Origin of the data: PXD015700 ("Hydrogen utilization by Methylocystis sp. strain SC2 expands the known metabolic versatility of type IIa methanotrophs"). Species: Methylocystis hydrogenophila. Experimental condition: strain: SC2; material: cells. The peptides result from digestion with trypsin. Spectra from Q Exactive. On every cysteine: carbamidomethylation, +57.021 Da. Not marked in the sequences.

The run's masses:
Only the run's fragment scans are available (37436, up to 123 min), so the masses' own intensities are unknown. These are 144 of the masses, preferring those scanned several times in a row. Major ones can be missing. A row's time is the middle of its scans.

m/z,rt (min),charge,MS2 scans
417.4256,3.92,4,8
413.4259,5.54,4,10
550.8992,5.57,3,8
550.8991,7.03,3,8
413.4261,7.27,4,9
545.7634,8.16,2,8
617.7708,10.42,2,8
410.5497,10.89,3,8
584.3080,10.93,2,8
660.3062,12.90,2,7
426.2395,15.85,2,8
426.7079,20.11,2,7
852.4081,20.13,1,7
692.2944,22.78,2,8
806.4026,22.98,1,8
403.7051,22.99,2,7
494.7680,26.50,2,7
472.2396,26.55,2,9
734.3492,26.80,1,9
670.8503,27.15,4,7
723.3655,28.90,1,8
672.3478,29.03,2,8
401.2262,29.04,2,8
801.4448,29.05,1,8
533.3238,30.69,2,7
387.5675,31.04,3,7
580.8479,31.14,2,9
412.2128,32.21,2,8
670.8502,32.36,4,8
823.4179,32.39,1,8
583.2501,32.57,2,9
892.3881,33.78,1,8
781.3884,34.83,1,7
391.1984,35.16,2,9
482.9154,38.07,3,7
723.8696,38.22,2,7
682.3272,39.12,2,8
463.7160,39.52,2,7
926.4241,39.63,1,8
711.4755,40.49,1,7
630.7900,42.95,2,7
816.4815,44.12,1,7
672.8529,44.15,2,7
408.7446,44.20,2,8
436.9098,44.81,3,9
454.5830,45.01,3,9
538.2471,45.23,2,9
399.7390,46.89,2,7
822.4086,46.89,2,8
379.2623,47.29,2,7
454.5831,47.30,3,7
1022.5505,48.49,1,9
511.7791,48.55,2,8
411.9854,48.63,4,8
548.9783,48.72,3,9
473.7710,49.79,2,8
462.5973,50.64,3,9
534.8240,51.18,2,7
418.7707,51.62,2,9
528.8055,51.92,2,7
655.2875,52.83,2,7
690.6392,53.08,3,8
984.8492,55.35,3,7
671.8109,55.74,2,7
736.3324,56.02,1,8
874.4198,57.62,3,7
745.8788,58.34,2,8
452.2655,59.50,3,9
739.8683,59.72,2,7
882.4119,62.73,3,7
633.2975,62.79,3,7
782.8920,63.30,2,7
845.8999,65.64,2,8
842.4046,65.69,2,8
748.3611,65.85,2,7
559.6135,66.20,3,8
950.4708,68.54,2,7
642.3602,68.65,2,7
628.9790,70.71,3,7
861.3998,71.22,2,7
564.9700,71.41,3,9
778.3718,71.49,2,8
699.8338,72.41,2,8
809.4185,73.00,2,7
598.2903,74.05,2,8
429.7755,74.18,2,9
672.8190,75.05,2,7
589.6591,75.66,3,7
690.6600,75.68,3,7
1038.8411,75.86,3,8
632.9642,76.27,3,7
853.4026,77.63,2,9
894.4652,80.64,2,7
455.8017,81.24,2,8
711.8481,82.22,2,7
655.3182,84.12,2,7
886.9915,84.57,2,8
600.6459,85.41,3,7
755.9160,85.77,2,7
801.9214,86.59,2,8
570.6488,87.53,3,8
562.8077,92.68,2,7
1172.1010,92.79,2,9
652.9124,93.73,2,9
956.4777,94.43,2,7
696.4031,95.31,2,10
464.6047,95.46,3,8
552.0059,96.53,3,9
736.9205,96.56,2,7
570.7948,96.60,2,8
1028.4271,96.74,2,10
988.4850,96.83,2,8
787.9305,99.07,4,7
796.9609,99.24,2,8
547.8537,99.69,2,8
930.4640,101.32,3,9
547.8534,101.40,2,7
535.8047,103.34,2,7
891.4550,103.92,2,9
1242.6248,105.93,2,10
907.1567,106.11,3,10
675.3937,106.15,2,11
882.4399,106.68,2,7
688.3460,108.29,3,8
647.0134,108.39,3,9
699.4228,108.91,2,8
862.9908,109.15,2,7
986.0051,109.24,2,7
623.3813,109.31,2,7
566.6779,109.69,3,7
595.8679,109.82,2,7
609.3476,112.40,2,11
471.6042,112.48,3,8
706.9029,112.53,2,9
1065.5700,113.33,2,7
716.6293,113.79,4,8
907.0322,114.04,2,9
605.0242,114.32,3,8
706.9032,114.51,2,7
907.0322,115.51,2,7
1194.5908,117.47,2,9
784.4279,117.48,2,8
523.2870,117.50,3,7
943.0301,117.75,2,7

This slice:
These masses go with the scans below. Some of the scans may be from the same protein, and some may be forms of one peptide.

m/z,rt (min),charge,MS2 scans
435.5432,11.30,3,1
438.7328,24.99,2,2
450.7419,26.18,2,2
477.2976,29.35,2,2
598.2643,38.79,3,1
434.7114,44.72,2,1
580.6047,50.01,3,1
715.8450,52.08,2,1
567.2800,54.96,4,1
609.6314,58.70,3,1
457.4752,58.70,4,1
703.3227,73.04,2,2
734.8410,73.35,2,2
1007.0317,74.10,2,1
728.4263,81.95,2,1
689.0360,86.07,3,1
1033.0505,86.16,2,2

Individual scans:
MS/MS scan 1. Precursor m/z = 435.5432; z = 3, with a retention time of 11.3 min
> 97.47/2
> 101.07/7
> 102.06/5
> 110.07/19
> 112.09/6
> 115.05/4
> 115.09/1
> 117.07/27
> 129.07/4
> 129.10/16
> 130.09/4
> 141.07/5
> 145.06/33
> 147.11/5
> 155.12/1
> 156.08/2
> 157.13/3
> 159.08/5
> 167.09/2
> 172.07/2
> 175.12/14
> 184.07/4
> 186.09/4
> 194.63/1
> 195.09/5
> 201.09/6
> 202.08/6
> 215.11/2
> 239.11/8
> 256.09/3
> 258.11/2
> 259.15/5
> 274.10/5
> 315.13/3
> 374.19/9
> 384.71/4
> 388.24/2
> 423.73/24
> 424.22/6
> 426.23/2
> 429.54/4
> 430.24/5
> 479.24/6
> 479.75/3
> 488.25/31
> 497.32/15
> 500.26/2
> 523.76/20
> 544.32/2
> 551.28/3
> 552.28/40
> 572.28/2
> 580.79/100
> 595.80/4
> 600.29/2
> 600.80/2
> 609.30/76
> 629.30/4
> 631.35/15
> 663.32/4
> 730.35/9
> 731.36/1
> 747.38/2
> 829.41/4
Best hit: SGGGAEVTEEGRR (prob. 0.99)
Source protein: LysR family transcriptional regulator (F7D13_08300, A0ABX6EHW3, Methylocystis rosea)
Peak annotations: 580.79 y11²⁺, 609.30 y12²⁺, 552.28 y10²⁺, 145.06 b2, 488.25 y8²⁺, 117.07 a2, 423.73 y7²⁺, 523.76 y9²⁺, 175.12 y1, 374.19 y6²⁺, 730.35 y6-NH3, 101.07 internal GA-CO, 201.09 internal AE, 112.09 imm R-NH3, 479.24 y8-H2O²⁺, 202.08 b3, 102.06 imm E, 259.15 y4²⁺, 829.41 y7-NH3, 129.07 internal GA, 429.54 prec-H2O³⁺, 115.05 internal GG, 184.07 b3-H2O, 186.09 internal GGA, 629.30 y5-NH3, 315.13 internal GGAE, 172.07 internal GGG, 388.24 y3, 572.28 y11-NH3²⁺, 500.26 y4-NH3, 747.38 y6, 600.80 y12-H2O²⁺ iso1, 258.11 internal GAE, 600.29 y12-H2O²⁺, 194.63 y3²⁺

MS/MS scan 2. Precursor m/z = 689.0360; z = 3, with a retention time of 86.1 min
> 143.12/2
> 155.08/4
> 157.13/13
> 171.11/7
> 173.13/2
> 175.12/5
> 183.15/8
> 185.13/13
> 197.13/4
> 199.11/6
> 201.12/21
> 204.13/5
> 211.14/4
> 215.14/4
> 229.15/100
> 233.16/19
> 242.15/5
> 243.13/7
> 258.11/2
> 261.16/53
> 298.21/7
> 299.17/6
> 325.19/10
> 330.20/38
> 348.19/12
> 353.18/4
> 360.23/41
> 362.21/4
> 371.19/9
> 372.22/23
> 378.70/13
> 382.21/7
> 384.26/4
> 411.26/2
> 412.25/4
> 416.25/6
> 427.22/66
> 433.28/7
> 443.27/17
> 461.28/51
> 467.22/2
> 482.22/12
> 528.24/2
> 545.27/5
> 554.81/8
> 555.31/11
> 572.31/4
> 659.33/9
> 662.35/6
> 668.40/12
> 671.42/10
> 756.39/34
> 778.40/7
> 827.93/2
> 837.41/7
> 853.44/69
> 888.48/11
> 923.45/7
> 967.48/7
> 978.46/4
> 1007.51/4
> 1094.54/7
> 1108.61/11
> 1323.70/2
Best hit: ALLEQIYGPLNPPSAQ(+0.98)PAGK (prob. 0.95)
Source protein: Polyhydroxybutyrate depolymerase (F7D13_04210, A0ABX6EFL7, Methylocystis rosea)
Peak annotations: 853.44 y9, 427.22 y9²⁺, 756.39 y8, 372.22 y4, 157.13 a2, 378.70 y8²⁺, 185.13 b2, 482.22 internal PPSAQ(+0.98), 668.40 b6, 888.48 b8, 555.31 b5, 325.19 internal PLN, 371.19 internal LEQ, 659.33 y7, 967.48 y10, 298.21 b3, 382.21 internal GPLN, 204.13 y2, 353.18 internal PPSA, 572.31 y6

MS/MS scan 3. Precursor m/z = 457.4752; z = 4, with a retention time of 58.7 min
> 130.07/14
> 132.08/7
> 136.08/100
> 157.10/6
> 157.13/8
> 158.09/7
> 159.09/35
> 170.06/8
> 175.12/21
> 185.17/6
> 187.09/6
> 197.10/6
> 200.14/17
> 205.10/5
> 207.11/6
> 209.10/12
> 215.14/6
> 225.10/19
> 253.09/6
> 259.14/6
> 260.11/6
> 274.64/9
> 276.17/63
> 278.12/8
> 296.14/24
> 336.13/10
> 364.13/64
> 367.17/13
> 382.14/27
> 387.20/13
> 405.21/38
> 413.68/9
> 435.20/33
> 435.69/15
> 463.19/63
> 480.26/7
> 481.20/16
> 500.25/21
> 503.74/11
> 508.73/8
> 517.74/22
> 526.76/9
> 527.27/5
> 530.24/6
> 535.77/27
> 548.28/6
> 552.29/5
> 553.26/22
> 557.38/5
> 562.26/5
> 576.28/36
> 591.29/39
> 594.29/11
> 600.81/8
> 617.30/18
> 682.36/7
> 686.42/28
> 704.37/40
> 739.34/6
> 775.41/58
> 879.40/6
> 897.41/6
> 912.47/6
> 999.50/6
Best hit: EDHVLYASHALWETR (prob. 0.99)
Source protein: Antibiotic biosynthesis monooxygenase (EHO51_17270, A0A3G8MAU1, Methylocystis rosea)
Peak annotations: 136.08 imm Y, 364.13 b3-H2O, 276.17 y2, 463.19 b4-H2O, 775.41 y6, 704.37 y5, 591.29 y4, 405.21 y3, 576.28 b5-H2O, 159.09 imm W, 382.14 b3, 535.77 y9²⁺, 296.14 internal ASH, 553.26 b10-H2O²⁺, 517.74 b9-H2O²⁺, 500.25 y8²⁺, 175.12 y1, 225.10 internal SH, 617.30 y10²⁺, 481.20 b4, 387.20 y3-H2O, 367.17 internal ASHA, 209.10 internal HA, 594.29 b5, 278.12 internal ASH-H2O, 158.09 y1-NH3, 253.09 internal DH, 912.47 y7, 197.10 internal SH-CO, 897.41 b8-H2O, 259.14 y2-NH3, 999.50 y8, 739.34 b6-H2O, 562.26 b10²⁺

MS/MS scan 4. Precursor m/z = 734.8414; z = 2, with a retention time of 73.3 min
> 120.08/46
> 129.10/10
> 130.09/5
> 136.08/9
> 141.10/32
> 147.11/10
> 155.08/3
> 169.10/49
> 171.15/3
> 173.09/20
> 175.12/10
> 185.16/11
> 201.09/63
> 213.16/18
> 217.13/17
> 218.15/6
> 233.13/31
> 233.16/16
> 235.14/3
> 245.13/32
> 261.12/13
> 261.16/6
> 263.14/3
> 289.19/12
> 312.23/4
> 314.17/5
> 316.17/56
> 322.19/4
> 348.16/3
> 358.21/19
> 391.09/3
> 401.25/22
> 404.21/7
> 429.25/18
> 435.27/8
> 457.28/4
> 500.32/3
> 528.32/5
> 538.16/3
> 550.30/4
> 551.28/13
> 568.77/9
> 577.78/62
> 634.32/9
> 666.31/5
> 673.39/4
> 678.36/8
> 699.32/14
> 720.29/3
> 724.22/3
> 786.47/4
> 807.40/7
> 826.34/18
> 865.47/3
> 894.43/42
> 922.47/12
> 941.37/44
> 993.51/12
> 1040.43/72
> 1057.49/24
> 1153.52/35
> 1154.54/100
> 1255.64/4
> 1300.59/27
Best hit: APFIVDCDFDAAK (prob. 0.99)
Source protein: Polyhydroxybutyrate depolymerase (F7D13_04210, A0ABX6EFL7, Methylocystis rosea)
Peak annotations: 1040.43 y9, 316.17 b3, 169.10 b2, 120.08 imm F, 941.37 y8, 1153.52 y10, 245.13 internal PF, 141.10 a2, 1300.59 y11, 401.25 a4, 358.21 internal PFI, 826.34 y7, 213.16 internal IV, 429.25 b4, 217.13 internal PF-CO, 233.16 internal FI-CO, 699.32 y12²⁺, 551.28 y5, 289.19 y3, 185.16 internal IV-CO, 129.10 y1-H2O, 147.11 y1, 404.21 y4, 261.16 internal FI, 218.15 y2, 666.31 y6, 528.32 b5, 130.09 y1-NH3, 457.28 internal PFIV, 500.32 a5, 538.16 internal DCDF, 391.09 internal DCD

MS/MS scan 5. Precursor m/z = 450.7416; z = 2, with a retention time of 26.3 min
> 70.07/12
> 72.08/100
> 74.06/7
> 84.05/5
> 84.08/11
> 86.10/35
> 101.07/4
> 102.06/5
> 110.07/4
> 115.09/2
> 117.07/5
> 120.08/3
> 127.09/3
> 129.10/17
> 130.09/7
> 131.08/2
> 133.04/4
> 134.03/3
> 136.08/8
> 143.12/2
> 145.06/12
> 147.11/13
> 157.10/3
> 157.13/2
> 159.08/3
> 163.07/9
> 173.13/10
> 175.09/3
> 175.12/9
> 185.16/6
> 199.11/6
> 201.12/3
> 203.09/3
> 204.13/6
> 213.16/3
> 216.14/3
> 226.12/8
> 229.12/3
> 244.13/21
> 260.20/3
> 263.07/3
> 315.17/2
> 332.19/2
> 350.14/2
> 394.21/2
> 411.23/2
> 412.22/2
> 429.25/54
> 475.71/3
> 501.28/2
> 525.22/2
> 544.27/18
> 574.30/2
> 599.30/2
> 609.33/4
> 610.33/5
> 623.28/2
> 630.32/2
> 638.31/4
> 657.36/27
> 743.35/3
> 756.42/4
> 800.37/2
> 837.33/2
Best hit: SGVLDPQGK (prob. 0.99)
Source protein: Phosphoribosylformylglycinamidine synthase subunit PurS (purS, A0ABX6EG03, Methylocystis rosea)
Peak annotations: 72.08 imm V, 429.25 y4, 86.10 imm L/I, 657.36 y6, 244.13 b3, 544.27 y5, 129.10 y1-H2O, 147.11 y1, 145.06 b2, 70.07 imm P, 84.08 imm K-NH3, 226.12 b3-H2O, 130.09 y1-NH3, 204.13 y2, 185.16 internal VL-CO, 117.07 a2, 84.05 imm Q-NH3, 101.07 imm Q, 756.42 y7, 213.16 internal VL, 201.12 internal LD-CO, 229.12 internal LD, 216.14 a3, 157.10 internal GV, 332.19 y3, 315.17 y3-NH3, 411.23 y4-H2O, 412.22 y4-NH3

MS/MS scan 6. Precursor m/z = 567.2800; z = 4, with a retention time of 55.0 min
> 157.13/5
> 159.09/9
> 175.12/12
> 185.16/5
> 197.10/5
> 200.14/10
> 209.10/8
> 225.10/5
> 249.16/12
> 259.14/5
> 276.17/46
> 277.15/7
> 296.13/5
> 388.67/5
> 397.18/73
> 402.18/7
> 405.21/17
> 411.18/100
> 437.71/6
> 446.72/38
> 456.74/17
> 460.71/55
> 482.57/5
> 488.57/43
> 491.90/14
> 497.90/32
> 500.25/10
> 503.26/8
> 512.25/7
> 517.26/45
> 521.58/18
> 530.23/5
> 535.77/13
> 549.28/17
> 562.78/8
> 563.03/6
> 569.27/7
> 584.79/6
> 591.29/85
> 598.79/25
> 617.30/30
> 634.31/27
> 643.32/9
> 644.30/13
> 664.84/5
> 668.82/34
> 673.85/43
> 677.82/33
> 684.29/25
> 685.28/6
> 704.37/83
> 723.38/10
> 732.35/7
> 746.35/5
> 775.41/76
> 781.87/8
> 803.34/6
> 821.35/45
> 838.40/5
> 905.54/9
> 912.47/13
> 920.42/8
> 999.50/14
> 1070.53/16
Against scan 3, the neutral mass is about 439.22 Da heavier. Shared peaks include scan 3's y4, y5, y6, y7, y8, y8²⁺, y9²⁺ and y10²⁺. Moved by the same mass, divided by the ion's charge: that scan's b3 to 821.35 (b7 here), b4 to 920.42 (b8 here), b10²⁺ to 781.87 (b14²⁺ here).
Best hit: GPEREDHVLYASHALWETR (prob. 0.99)
Source protein: Antibiotic biosynthesis monooxygenase (EHO51_17270, A0A3G8MAU1, Methylocystis rosea)
Peak annotations: 411.18 b7²⁺, 591.29 y4, 704.37 y5, 775.41 y6, 460.71 b8²⁺, 276.17 y2, 517.26 b9²⁺, 821.35 b7, 673.85 y11²⁺, 668.82 b12-H2O²⁺, 677.82 b12²⁺, 497.90 b13³⁺, 617.30 y10²⁺, 634.31 b11²⁺, 598.79 b10²⁺, 684.29 b6, 521.58 b14³⁺, 405.21 y3, 456.74 y7²⁺, 1070.53 y9, 999.50 y8, 535.77 y9²⁺, 912.47 y7, 175.12 y1, 249.16 internal LY-CO, 723.38 y12²⁺, 500.25 y8²⁺, 159.09 imm W, 920.42 b8, 209.10 internal HA, 781.87 b14²⁺, 562.78 prec-H2O⁴⁺, 402.18 b7-H2O²⁺, 569.27 b5, 277.15 internal LY, 803.34 b7-H2O, 563.03 prec-NH3⁴⁺, 296.13 internal ASH, 664.84 y11-H2O²⁺, 225.10 internal SH, 259.14 y2-NH3, 746.35 b13²⁺, 197.10 internal SH-CO, 838.40 b15²⁺

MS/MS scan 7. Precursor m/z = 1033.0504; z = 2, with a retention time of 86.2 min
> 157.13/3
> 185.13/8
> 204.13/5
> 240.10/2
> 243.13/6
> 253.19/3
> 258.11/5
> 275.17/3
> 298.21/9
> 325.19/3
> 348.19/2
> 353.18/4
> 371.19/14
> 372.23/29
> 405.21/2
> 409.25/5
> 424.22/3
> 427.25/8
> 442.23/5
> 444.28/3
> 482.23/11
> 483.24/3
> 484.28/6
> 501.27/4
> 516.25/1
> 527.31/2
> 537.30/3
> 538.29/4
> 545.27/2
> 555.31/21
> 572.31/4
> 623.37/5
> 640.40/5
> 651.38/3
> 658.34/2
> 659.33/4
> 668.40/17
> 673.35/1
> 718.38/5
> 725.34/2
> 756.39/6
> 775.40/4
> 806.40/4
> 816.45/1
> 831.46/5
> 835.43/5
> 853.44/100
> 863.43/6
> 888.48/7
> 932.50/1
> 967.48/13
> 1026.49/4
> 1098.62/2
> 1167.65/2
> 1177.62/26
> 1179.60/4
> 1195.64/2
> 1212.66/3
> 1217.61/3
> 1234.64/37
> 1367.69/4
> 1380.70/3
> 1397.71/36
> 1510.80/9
The same neutral mass as scan 2, at another charge and at about the same time. Recurring here: scan 2's b8, y2, y4, y6, y7, y8, y9 and y10.
Best hit: ALLEQIYGPLNPPSAQ(+0.98)PAGK (prob. 0.99)
Source protein: Polyhydroxybutyrate depolymerase (F7D13_04210, A0ABX6EFL7, Methylocystis rosea)
Peak annotations: 853.44 y9, 1234.64 y13, 1397.71 y14, 372.23 y4, 1177.62 y12, 555.31 b5, 668.40 b6, 371.19 internal LEQ, 967.48 y10, 482.23 internal PPSAQ(+0.98), 1510.80 y15, 298.21 b3, 185.13 b2, 427.25 b4, 888.48 b8, 756.39 y8, 243.13 internal LE, 484.28 internal LLEQ, 640.40 a6, 831.46 b7, 835.43 y9-H2O, 409.25 b4-H2O, 204.13 y2, 258.11 internal EQ, 501.27 y5, 353.18 internal PPSA, 538.29 b5-NH3, 572.31 y6, 659.33 y7, 537.30 b5-H2O, 325.19 internal PLN, 275.17 y3, 1217.61 y13-NH3, 157.13 a2, 1212.66 b11, 651.38 b6-NH3, 1195.64 b11-NH3, 240.10 internal EQ-H2O, 1098.62 b10, 405.21 internal QIY

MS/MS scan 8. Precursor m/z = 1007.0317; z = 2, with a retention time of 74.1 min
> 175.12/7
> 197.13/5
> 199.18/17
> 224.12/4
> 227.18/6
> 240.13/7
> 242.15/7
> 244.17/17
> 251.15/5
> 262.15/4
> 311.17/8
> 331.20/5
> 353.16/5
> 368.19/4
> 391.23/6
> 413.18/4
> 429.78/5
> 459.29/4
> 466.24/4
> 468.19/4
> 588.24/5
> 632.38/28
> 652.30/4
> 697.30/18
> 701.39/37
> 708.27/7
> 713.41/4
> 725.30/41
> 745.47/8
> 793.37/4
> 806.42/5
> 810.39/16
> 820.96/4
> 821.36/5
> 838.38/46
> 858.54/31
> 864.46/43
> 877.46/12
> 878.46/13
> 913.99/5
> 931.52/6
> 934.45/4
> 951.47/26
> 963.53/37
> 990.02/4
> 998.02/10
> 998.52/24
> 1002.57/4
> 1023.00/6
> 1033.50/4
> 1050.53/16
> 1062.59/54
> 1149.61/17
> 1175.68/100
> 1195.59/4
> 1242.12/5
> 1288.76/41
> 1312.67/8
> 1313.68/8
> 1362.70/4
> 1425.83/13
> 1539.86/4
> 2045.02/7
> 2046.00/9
Best hit: WADTNHIIVVYPQTISR (prob. 0.99)
Source protein: Polyhydroxybutyrate depolymerase (F7D13_04210, A0ABX6EFL7, Methylocystis rosea)
Peak annotations: 1175.68 y10, 1062.59 y9, 838.38 b7, 864.46 y7, 1288.76 y11, 725.30 b6, 963.53 y8, 701.39 y6, 951.47 b8, 998.52 prec-NH3²⁺, 697.30 a6, 1149.61 b10, 199.18 internal II-CO, 810.39 a7, 1050.53 b9, 1425.83 y12, 998.02 prec-H2O²⁺, 1313.68 b11 iso1, 1312.67 b11, 175.12 y1, 708.27 b6-NH3, 227.18 internal II, 821.36 b7-NH3, 913.99 y16²⁺, 251.15 internal HI, 588.24 b5, 353.16 internal TNH, 1539.86 y13, 713.41 y12²⁺, 820.96 y14²⁺, 468.19 internal DTNH, 466.24 internal TNHI, 934.45 b8-NH3, 1033.50 b9-NH3, 262.15 y2

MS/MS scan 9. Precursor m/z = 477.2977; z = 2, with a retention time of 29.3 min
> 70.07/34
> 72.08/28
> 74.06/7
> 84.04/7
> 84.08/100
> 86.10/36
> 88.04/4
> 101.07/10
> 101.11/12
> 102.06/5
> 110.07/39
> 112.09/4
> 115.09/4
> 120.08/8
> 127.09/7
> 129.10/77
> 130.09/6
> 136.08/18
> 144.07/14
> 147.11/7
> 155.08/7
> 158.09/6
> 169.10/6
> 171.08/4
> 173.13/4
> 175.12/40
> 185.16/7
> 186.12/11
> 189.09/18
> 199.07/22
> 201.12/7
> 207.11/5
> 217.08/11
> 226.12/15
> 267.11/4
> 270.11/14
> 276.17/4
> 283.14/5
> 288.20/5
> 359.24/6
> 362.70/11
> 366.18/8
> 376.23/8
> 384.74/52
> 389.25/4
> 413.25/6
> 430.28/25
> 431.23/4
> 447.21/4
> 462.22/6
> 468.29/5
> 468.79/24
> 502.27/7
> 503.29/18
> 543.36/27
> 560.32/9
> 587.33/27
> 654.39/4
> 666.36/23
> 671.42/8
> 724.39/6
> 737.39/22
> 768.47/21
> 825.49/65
Best hit: KGPQIAAIR (prob. 0.99)
Source protein: Polyhydroxybutyrate depolymerase (F7D13_04210, A0ABX6EFL7, Methylocystis rosea)
Peak annotations: 84.08 imm K-NH3, 825.49 y8, 384.74 y7²⁺, 175.12 y1, 86.10 imm L/I, 70.07 imm P, 543.36 y5, 430.28 y4, 468.79 prec-NH3²⁺, 768.47 y7, 101.11 a1, 186.12 b2, 101.07 imm Q, 376.23 y7-NH3²⁺, 671.42 y6, 84.04 imm Q-NH3, 169.10 b2-NH3, 359.24 y3, 158.09 y1-NH3, 413.25 y8²⁺, 468.29 prec-H2O²⁺, 283.14 internal GPQ, 288.20 y2, 654.39 y6-NH3, 112.09 imm R-NH3

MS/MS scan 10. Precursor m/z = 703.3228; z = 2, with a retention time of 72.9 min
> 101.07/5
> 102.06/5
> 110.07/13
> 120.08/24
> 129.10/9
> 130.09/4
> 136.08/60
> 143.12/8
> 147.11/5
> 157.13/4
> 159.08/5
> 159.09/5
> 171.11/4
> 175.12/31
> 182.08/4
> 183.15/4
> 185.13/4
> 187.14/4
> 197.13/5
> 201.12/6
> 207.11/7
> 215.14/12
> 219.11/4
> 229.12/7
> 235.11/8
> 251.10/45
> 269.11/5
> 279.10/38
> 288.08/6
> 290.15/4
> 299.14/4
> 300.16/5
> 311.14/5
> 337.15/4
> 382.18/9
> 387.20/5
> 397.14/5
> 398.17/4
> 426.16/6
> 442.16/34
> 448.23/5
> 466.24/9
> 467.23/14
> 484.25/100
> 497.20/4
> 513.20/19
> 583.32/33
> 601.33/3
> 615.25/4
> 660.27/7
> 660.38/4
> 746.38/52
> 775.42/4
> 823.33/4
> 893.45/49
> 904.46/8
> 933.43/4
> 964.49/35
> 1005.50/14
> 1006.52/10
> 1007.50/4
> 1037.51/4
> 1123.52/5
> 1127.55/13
Best hit: DYYAFYVPPDR (prob. 0.99)
Source protein: a variant or close relative of Polyhydroxybutyrate depolymerase (F7D13_04210, A0ABX6EFL7, Methylocystis rosea)
Peak annotations: 484.25 y4, 136.08 imm Y, 746.38 y6, 893.45 y7, 251.10 a2, 279.10 b2, 964.49 y8, 442.16 b3, 583.32 y5, 175.12 y1, 120.08 imm F, 513.20 b4, 467.23 y4-NH3, 1127.55 y9, 382.18 internal YAF, 466.24 y4-H2O, 235.11 internal YA, 660.27 b5, 207.11 internal YA-CO, 197.13 internal VP, 311.14 internal FY, 387.20 y3, 219.11 internal AF, 290.15 y2, 398.17 internal YYA, 823.33 b6

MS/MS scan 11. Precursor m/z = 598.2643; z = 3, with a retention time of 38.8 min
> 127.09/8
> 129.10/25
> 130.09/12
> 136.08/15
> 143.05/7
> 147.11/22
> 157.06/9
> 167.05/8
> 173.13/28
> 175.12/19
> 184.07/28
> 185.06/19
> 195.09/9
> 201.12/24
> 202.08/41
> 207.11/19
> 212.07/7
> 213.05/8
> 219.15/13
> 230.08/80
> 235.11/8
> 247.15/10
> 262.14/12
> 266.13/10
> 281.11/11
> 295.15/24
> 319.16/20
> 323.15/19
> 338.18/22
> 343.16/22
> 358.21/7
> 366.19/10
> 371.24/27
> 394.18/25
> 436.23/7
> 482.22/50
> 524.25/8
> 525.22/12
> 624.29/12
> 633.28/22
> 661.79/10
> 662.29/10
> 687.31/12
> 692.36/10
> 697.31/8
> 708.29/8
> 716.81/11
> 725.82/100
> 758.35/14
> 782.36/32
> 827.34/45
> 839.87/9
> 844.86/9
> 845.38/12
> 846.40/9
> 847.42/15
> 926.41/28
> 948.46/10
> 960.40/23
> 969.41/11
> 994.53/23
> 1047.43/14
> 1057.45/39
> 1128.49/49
Best hit: NDIGAGHAMVTEDYGDK (prob. 0.99)
Source protein: Polyhydroxybutyrate depolymerase (F7D13_04210, A0ABX6EFL7, Methylocystis rosea)
Peak annotations: 725.82 y14²⁺, 230.08 b2, 482.22 y4, 1128.49 y10, 827.34 y7, 202.08 a2, 1057.45 y9, 782.36 y15²⁺, 926.41 y8, 173.13 internal VT-CO, 129.10 y1-H2O, 201.12 internal VT, 633.28 y11²⁺, 343.16 b3, 147.11 y1, 319.16 y3, 323.15 internal GAGH, 136.08 imm Y, 262.14 y2, 130.09 y1-NH3, 716.81 y14-H2O²⁺, 662.29 y12²⁺ iso1, 266.13 internal AGH, 661.79 y12²⁺, 839.87 y16²⁺, 195.09 internal GH, 697.31 y13²⁺, 213.05 b2-NH3, 212.07 b2-H2O

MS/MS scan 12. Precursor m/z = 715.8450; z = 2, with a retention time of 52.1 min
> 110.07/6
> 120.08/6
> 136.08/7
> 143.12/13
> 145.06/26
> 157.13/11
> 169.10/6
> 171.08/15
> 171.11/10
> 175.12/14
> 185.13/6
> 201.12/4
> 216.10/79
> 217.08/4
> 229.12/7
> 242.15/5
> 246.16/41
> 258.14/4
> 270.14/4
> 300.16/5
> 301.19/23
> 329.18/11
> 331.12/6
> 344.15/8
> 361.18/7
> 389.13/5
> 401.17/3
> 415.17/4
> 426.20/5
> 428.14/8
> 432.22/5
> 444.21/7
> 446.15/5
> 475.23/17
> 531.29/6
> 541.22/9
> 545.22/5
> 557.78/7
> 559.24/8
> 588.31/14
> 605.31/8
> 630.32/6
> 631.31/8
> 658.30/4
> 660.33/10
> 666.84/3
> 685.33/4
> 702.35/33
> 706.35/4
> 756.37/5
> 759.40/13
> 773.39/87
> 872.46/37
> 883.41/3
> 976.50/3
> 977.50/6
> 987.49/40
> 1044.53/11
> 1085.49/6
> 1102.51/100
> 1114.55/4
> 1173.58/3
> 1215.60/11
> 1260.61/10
Best hit: SGAIDDVANLNDAR (prob. 0.99)
Source protein: Polyhydroxybutyrate depolymerase (F7D13_04210, A0ABX6EFL7, Methylocystis rosea)
Peak annotations: 1102.51 y10, 773.39 y7, 216.10 b3, 246.16 y2, 987.49 y9, 872.46 y8, 702.35 y6, 145.06 b2, 301.19 a4, 475.23 y4, 175.12 y1, 588.31 y5, 143.12 internal VA-CO, 1215.60 y11, 329.18 b4, 157.13 internal AI-CO, 171.11 internal VA, 541.22 b6-H2O, 344.15 internal IDD, 559.24 b6, 361.18 y3, 229.12 internal ID, 444.21 b5, 185.13 internal AI, 1085.49 y10-NH3, 756.37 y7-NH3, 300.16 internal AID, 426.20 b5-H2O, 242.15 internal GAI, 658.30 b7, 201.12 internal ID-CO, 685.33 y6-NH3, 401.17 internal DDVA

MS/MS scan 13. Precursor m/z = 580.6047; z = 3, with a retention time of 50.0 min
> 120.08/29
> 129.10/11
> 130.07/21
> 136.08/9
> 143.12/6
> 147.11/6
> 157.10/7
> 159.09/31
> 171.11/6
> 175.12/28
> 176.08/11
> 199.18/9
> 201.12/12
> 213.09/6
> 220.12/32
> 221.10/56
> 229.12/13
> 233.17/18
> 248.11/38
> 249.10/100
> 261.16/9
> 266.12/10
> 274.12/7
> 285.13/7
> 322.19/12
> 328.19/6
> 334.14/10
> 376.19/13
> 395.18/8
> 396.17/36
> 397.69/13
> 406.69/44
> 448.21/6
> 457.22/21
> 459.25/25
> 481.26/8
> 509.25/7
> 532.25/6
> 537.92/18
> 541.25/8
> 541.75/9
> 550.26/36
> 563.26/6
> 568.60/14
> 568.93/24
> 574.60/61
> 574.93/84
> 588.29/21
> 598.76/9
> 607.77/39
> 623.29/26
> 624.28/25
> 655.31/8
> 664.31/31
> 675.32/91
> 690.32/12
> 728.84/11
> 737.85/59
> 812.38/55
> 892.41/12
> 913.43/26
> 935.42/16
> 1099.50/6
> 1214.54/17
Best hit: QHFIDWTHSEHFR (prob. 0.99)
Source protein: Antibiotic biosynthesis monooxygenase (EHO51_17270, A0A3G8MAU1, Methylocystis rosea)
Peak annotations: 249.10 b2-NH3, 675.32 y5, 574.93 prec-NH3³⁺, 574.60 prec-H2O³⁺, 737.85 y11²⁺, 812.38 y6, 406.69 y6²⁺, 607.77 y9²⁺, 248.11 b2-H2O, 550.26 y8²⁺, 396.17 b3-NH3, 159.09 imm W, 664.31 y10²⁺, 120.08 imm F, 175.12 y1, 623.29 b5-H2O, 913.43 y7, 624.28 b5-NH3, 459.25 y3, 457.22 y7²⁺, 588.29 y4, 537.92 y12³⁺, 233.17 internal FI-CO, 1214.54 y9, 229.12 internal ID, 397.69 y6-H2O²⁺, 376.19 internal FID, 201.12 internal ID-CO, 322.19 y2, 728.84 y11-H2O²⁺, 266.12 b2, 541.75 y8-NH3²⁺, 598.76 y9-H2O²⁺, 261.16 internal FI, 541.25 y8-H2O²⁺, 395.18 b3-H2O, 655.31 y10-H2O²⁺, 509.25 b4-NH3, 285.13 internal HF, 448.21 y7-H2O²⁺, 1099.50 y8

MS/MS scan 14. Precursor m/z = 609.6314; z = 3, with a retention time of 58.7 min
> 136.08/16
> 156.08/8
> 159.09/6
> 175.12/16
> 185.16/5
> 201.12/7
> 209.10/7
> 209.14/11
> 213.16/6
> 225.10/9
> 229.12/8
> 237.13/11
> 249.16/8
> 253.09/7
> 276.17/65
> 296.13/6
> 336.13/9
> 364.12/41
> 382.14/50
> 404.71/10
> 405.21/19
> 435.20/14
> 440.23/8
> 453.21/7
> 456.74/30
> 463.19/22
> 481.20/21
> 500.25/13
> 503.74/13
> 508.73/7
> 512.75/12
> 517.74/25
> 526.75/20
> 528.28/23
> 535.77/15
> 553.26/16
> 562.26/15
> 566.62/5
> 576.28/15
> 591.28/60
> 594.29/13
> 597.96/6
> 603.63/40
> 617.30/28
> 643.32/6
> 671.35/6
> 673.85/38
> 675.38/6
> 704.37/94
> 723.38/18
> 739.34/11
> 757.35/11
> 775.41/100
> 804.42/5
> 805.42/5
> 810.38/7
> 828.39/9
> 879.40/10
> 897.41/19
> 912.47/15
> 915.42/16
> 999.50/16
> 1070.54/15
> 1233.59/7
Same neutral mass as scan 3, at another charge and at about the same time. The peaks in common include scan 3's y4, y5, y6, y7, y8, y8²⁺, y9²⁺ and y10²⁺.
Best hit: EDHVLYASHALWETR (prob. 0.99)
Source protein: Antibiotic biosynthesis monooxygenase (EHO51_17270, A0A3G8MAU1, Methylocystis rosea)
Peak annotations: 775.41 y6, 704.37 y5, 276.17 y2, 591.28 y4, 382.14 b3, 364.12 b3-H2O, 603.63 prec-H2O³⁺, 673.85 y11²⁺, 456.74 y7²⁺, 617.30 y10²⁺, 517.74 b9-H2O²⁺, 528.28 y13³⁺, 463.19 b4-H2O, 481.20 b4, 526.75 b9²⁺, 897.41 b8-H2O, 405.21 y3, 723.38 y12²⁺, 999.50 y8, 136.08 imm Y, 175.12 y1, 553.26 b10-H2O²⁺, 915.42 b8, 535.77 y9²⁺, 912.47 y7, 576.28 b5-H2O, 1070.54 y9, 562.26 b10²⁺, 500.25 y8²⁺, 594.29 b5, 757.35 b6, 739.34 b6-H2O, 209.14 internal HV-CO, 237.13 internal HV, 828.39 b7, 225.10 internal SH, 253.09 internal DH, 209.10 internal HA, 1233.59 y10, 453.21 a4, 810.38 b7-H2O, 159.09 imm W, 213.16 internal VL, 296.13 internal ASH, 185.16 internal VL-CO, 566.62 y14³⁺

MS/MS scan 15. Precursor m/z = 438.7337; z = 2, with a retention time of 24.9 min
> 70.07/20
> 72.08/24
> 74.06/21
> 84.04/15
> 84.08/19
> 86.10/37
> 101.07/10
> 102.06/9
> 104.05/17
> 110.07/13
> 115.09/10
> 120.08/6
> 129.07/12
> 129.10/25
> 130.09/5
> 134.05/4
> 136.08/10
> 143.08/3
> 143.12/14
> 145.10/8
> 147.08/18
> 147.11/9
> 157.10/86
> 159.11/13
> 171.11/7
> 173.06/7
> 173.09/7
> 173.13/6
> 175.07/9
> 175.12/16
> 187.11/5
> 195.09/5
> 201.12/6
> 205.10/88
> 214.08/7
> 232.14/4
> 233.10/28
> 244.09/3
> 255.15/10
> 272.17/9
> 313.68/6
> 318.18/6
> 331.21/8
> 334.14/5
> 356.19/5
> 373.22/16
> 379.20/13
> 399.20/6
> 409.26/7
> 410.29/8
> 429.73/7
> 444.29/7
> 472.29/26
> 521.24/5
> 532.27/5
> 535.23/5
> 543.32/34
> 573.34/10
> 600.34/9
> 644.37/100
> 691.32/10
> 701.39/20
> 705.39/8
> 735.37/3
Best hit: TMTAVTPR (prob. 0.99)
Source protein: LysR family transcriptional regulator (F7D13_08300, A0ABX6EHW3, Methylocystis rosea)
Peak annotations: 644.37 y6, 205.10 a2, 543.32 y5, 233.10 b2, 472.29 y4, 72.08 imm V, 74.06 a1, 70.07 imm P, 104.05 imm M, 373.22 y3, 175.12 y1, 143.12 internal AV-CO, 379.20 y7-H2O²⁺, 255.15 y2-NH3, 272.17 y2, 145.10 internal TA-CO, 429.73 prec-H2O²⁺, 173.09 internal TA, 171.11 internal AV, 201.12 internal VT, 313.68 y6-H2O²⁺, 173.13 internal VT-CO, 334.14 b3, 356.19 y3-NH3

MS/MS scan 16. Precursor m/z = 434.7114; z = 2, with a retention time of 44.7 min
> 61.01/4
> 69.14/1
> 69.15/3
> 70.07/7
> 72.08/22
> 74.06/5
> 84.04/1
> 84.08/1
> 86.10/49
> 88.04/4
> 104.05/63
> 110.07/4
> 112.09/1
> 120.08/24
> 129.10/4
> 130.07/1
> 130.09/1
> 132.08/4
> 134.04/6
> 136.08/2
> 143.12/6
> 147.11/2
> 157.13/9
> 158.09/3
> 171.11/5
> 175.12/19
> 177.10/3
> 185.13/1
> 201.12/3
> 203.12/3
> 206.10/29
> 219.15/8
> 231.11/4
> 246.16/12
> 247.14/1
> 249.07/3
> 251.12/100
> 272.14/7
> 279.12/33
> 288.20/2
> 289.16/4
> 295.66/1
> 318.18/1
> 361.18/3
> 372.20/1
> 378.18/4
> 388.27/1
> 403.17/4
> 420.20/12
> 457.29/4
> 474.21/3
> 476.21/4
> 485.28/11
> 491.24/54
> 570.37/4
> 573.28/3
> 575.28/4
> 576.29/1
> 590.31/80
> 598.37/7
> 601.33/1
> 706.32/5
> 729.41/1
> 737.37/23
Best hit: MFVAMNR (prob. 0.99)
Source protein: Antibiotic biosynthesis monooxygenase (EHO51_17270, A0A3G8MAU1, Methylocystis rosea)
Peak annotations: 251.12 a2, 590.31 y5, 104.05 imm M, 491.24 y4, 279.12 b2, 120.08 imm F, 737.37 y6, 72.08 imm V, 175.12 y1, 420.20 y3, 219.15 internal FV-CO, 272.14 y2-NH3, 143.12 internal VA-CO, 171.11 internal VA, 403.17 y3-NH3, 378.18 b3, 289.16 y2, 158.09 y1-NH3, 474.21 y4-NH3, 573.28 y5-NH3, 247.14 internal FV, 318.18 internal FVA, 112.09 imm R-NH3, 295.66 y5²⁺

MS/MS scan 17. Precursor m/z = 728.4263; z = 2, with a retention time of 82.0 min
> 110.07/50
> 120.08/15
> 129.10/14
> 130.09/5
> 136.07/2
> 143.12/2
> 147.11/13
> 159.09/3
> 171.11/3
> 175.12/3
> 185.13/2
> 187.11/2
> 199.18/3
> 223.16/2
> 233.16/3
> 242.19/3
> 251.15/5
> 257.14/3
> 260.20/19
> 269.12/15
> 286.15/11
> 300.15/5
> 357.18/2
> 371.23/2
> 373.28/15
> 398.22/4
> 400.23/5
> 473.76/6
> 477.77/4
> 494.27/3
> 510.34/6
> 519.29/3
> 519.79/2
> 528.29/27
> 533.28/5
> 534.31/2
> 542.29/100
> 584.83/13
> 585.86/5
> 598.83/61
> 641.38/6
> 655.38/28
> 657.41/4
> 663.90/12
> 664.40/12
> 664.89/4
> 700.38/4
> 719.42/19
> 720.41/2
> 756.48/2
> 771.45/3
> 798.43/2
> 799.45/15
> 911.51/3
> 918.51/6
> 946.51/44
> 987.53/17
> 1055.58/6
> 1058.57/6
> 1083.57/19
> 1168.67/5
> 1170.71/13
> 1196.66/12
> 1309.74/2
Best hit: ERPGFIVFHLLK (prob. 0.99)
Source protein: Antibiotic biosynthesis monooxygenase (EHO51_17270, A0A3G8MAU1, Methylocystis rosea)
Peak annotations: 542.29 b9²⁺, 598.83 b10²⁺, 110.07 imm H, 946.51 b8, 655.38 b11²⁺, 1083.57 b9, 260.20 y2, 719.42 prec-H2O²⁺, 799.45 b7, 120.08 imm F, 269.12 b2-NH3, 373.28 y3, 129.10 y1-H2O, 147.11 y1, 1170.71 y10, 663.90 y11²⁺, 1196.66 b10, 286.15 b2, 473.76 b8²⁺, 1055.58 a9, 918.51 a8, 510.34 y4, 400.23 b7²⁺, 251.15 internal HL, 1168.67 a10, 130.09 y1-NH3, 533.28 b9-H2O²⁺, 585.86 y10²⁺, 700.38 b6, 657.41 y5, 398.22 internal FHL, 242.19 y2-H2O, 771.45 a7, 1309.74 b11, 756.48 y6, 223.16 internal HL-CO

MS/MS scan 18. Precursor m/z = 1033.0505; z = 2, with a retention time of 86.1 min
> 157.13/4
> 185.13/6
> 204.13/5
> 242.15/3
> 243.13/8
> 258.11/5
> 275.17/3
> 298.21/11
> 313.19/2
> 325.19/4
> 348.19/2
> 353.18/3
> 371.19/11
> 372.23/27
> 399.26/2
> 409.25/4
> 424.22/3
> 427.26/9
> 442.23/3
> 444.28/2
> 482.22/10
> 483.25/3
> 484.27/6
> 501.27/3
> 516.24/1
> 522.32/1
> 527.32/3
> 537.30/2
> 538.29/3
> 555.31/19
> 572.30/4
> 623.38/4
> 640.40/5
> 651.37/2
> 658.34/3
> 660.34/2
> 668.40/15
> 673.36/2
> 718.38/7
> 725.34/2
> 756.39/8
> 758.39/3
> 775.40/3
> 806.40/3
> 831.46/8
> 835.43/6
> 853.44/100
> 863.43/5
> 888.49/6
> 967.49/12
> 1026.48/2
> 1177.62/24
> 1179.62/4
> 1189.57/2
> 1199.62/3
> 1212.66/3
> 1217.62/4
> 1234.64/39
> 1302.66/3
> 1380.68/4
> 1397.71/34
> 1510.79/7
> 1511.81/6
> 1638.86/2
Same precursor as scan 7 and at about the same time. Recurring here: that scan's y6, y8, y9, y10, y12, y13, y14 and y15.
Best hit: ALLEQIYGPLNPPSAQ(+0.98)PAGK (prob. 0.99)
Source protein: Polyhydroxybutyrate depolymerase (F7D13_04210, A0ABX6EFL7, Methylocystis rosea)
Peak annotations: 853.44 y9, 1234.64 y13, 1397.71 y14, 372.23 y4, 1177.62 y12, 555.31 b5, 668.40 b6, 967.49 y10, 371.19 internal LEQ, 298.21 b3, 482.22 internal PPSAQ(+0.98), 427.26 b4, 756.39 y8, 831.46 b7, 243.13 internal LE, 1510.79 y15, 835.43 y9-H2O, 185.13 b2, 888.49 b8, 484.27 internal LLEQ, 640.40 a6, 258.11 internal EQ, 204.13 y2, 409.25 b4-H2O, 1380.68 y14-NH3, 325.19 internal PLN, 157.13 a2, 572.30 y6, 1217.62 y13-NH3, 501.27 y5, 538.29 b5-NH3, 527.32 a5, 1212.66 b11, 242.15 internal QI, 275.17 y3, 353.18 internal PPSA, 537.30 b5-H2O, 399.26 a4, 651.37 b6-NH3, 1638.86 y16

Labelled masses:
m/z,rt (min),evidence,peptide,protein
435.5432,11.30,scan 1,SGGGAEVTEEGRR,LysR family transcriptional regulator (A0ABX6EHW3)
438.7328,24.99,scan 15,TMTAVTPR,LysR family transcriptional regulator (A0ABX6EHW3)
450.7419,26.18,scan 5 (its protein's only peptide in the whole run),SGVLDPQGK,purS (rests on one peptide)
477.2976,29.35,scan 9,KGPQIAAIR,Polyhydroxybutyrate depolymerase (A0ABX6EFL7)
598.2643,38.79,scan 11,NDIGAGHAMVTEDYGDK,Polyhydroxybutyrate depolymerase (A0ABX6EFL7)
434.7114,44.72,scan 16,MFVAMNR,Antibiotic biosynthesis monooxygenase (A0A3G8MAU1)
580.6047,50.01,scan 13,QHFIDWTHSEHFR,Antibiotic biosynthesis monooxygenase (A0A3G8MAU1)
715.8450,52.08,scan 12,SGAIDDVANLNDAR,Polyhydroxybutyrate depolymerase (A0ABX6EFL7)
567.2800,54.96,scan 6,GPEREDHVLYASHALWETR,Antibiotic biosynthesis monooxygenase (A0A3G8MAU1)
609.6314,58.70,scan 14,EDHVLYASHALWETR,Antibiotic biosynthesis monooxygenase (A0A3G8MAU1)
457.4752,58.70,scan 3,EDHVLYASHALWETR,Antibiotic biosynthesis monooxygenase (A0A3G8MAU1)
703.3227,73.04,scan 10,DYYAFYVPPDR,a variant or close relative of Polyhydroxybutyrate depolymerase (A0ABX6EFL7)
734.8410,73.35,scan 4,APFIVDCDFDAAK,Polyhydroxybutyrate depolymerase (A0ABX6EFL7)
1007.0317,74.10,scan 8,WADTNHIIVVYPQTISR,Polyhydroxybutyrate depolymerase (A0ABX6EFL7)
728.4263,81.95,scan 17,ERPGFIVFHLLK,Antibiotic biosynthesis monooxygenase (A0A3G8MAU1)
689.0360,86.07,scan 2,ALLEQIYGPLNPPSAQ(+0.98)PAGK,Polyhydroxybutyrate depolymerase (A0ABX6EFL7)
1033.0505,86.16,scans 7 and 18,ALLEQIYGPLNPPSAQ(+0.98)PAGK,Polyhydroxybutyrate depolymerase (A0ABX6EFL7)

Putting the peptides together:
- Scans 1 and 15: 2 peptides of LysR family transcriptional regulator (F7D13_08300, A0ABX6EHW3, Methylocystis rosea). These scans cover residues 75-87 and 228-235 of its 263 residues.
- Scans 2, 4, 7, 8, 9, 10, 11, 12 and 18: 7 peptides of Polyhydroxybutyrate depolymerase (F7D13_04210, A0ABX6EFL7, Methylocystis rosea) or of its close relatives.
- Scans 3, 6, 13, 14, 16 and 17: 5 peptides of Antibiotic biosynthesis monooxygenase (EHO51_17270, A0A3G8MAU1, Methylocystis rosea). These scans cover residues 1-7 and 31-74 of its 113 residues.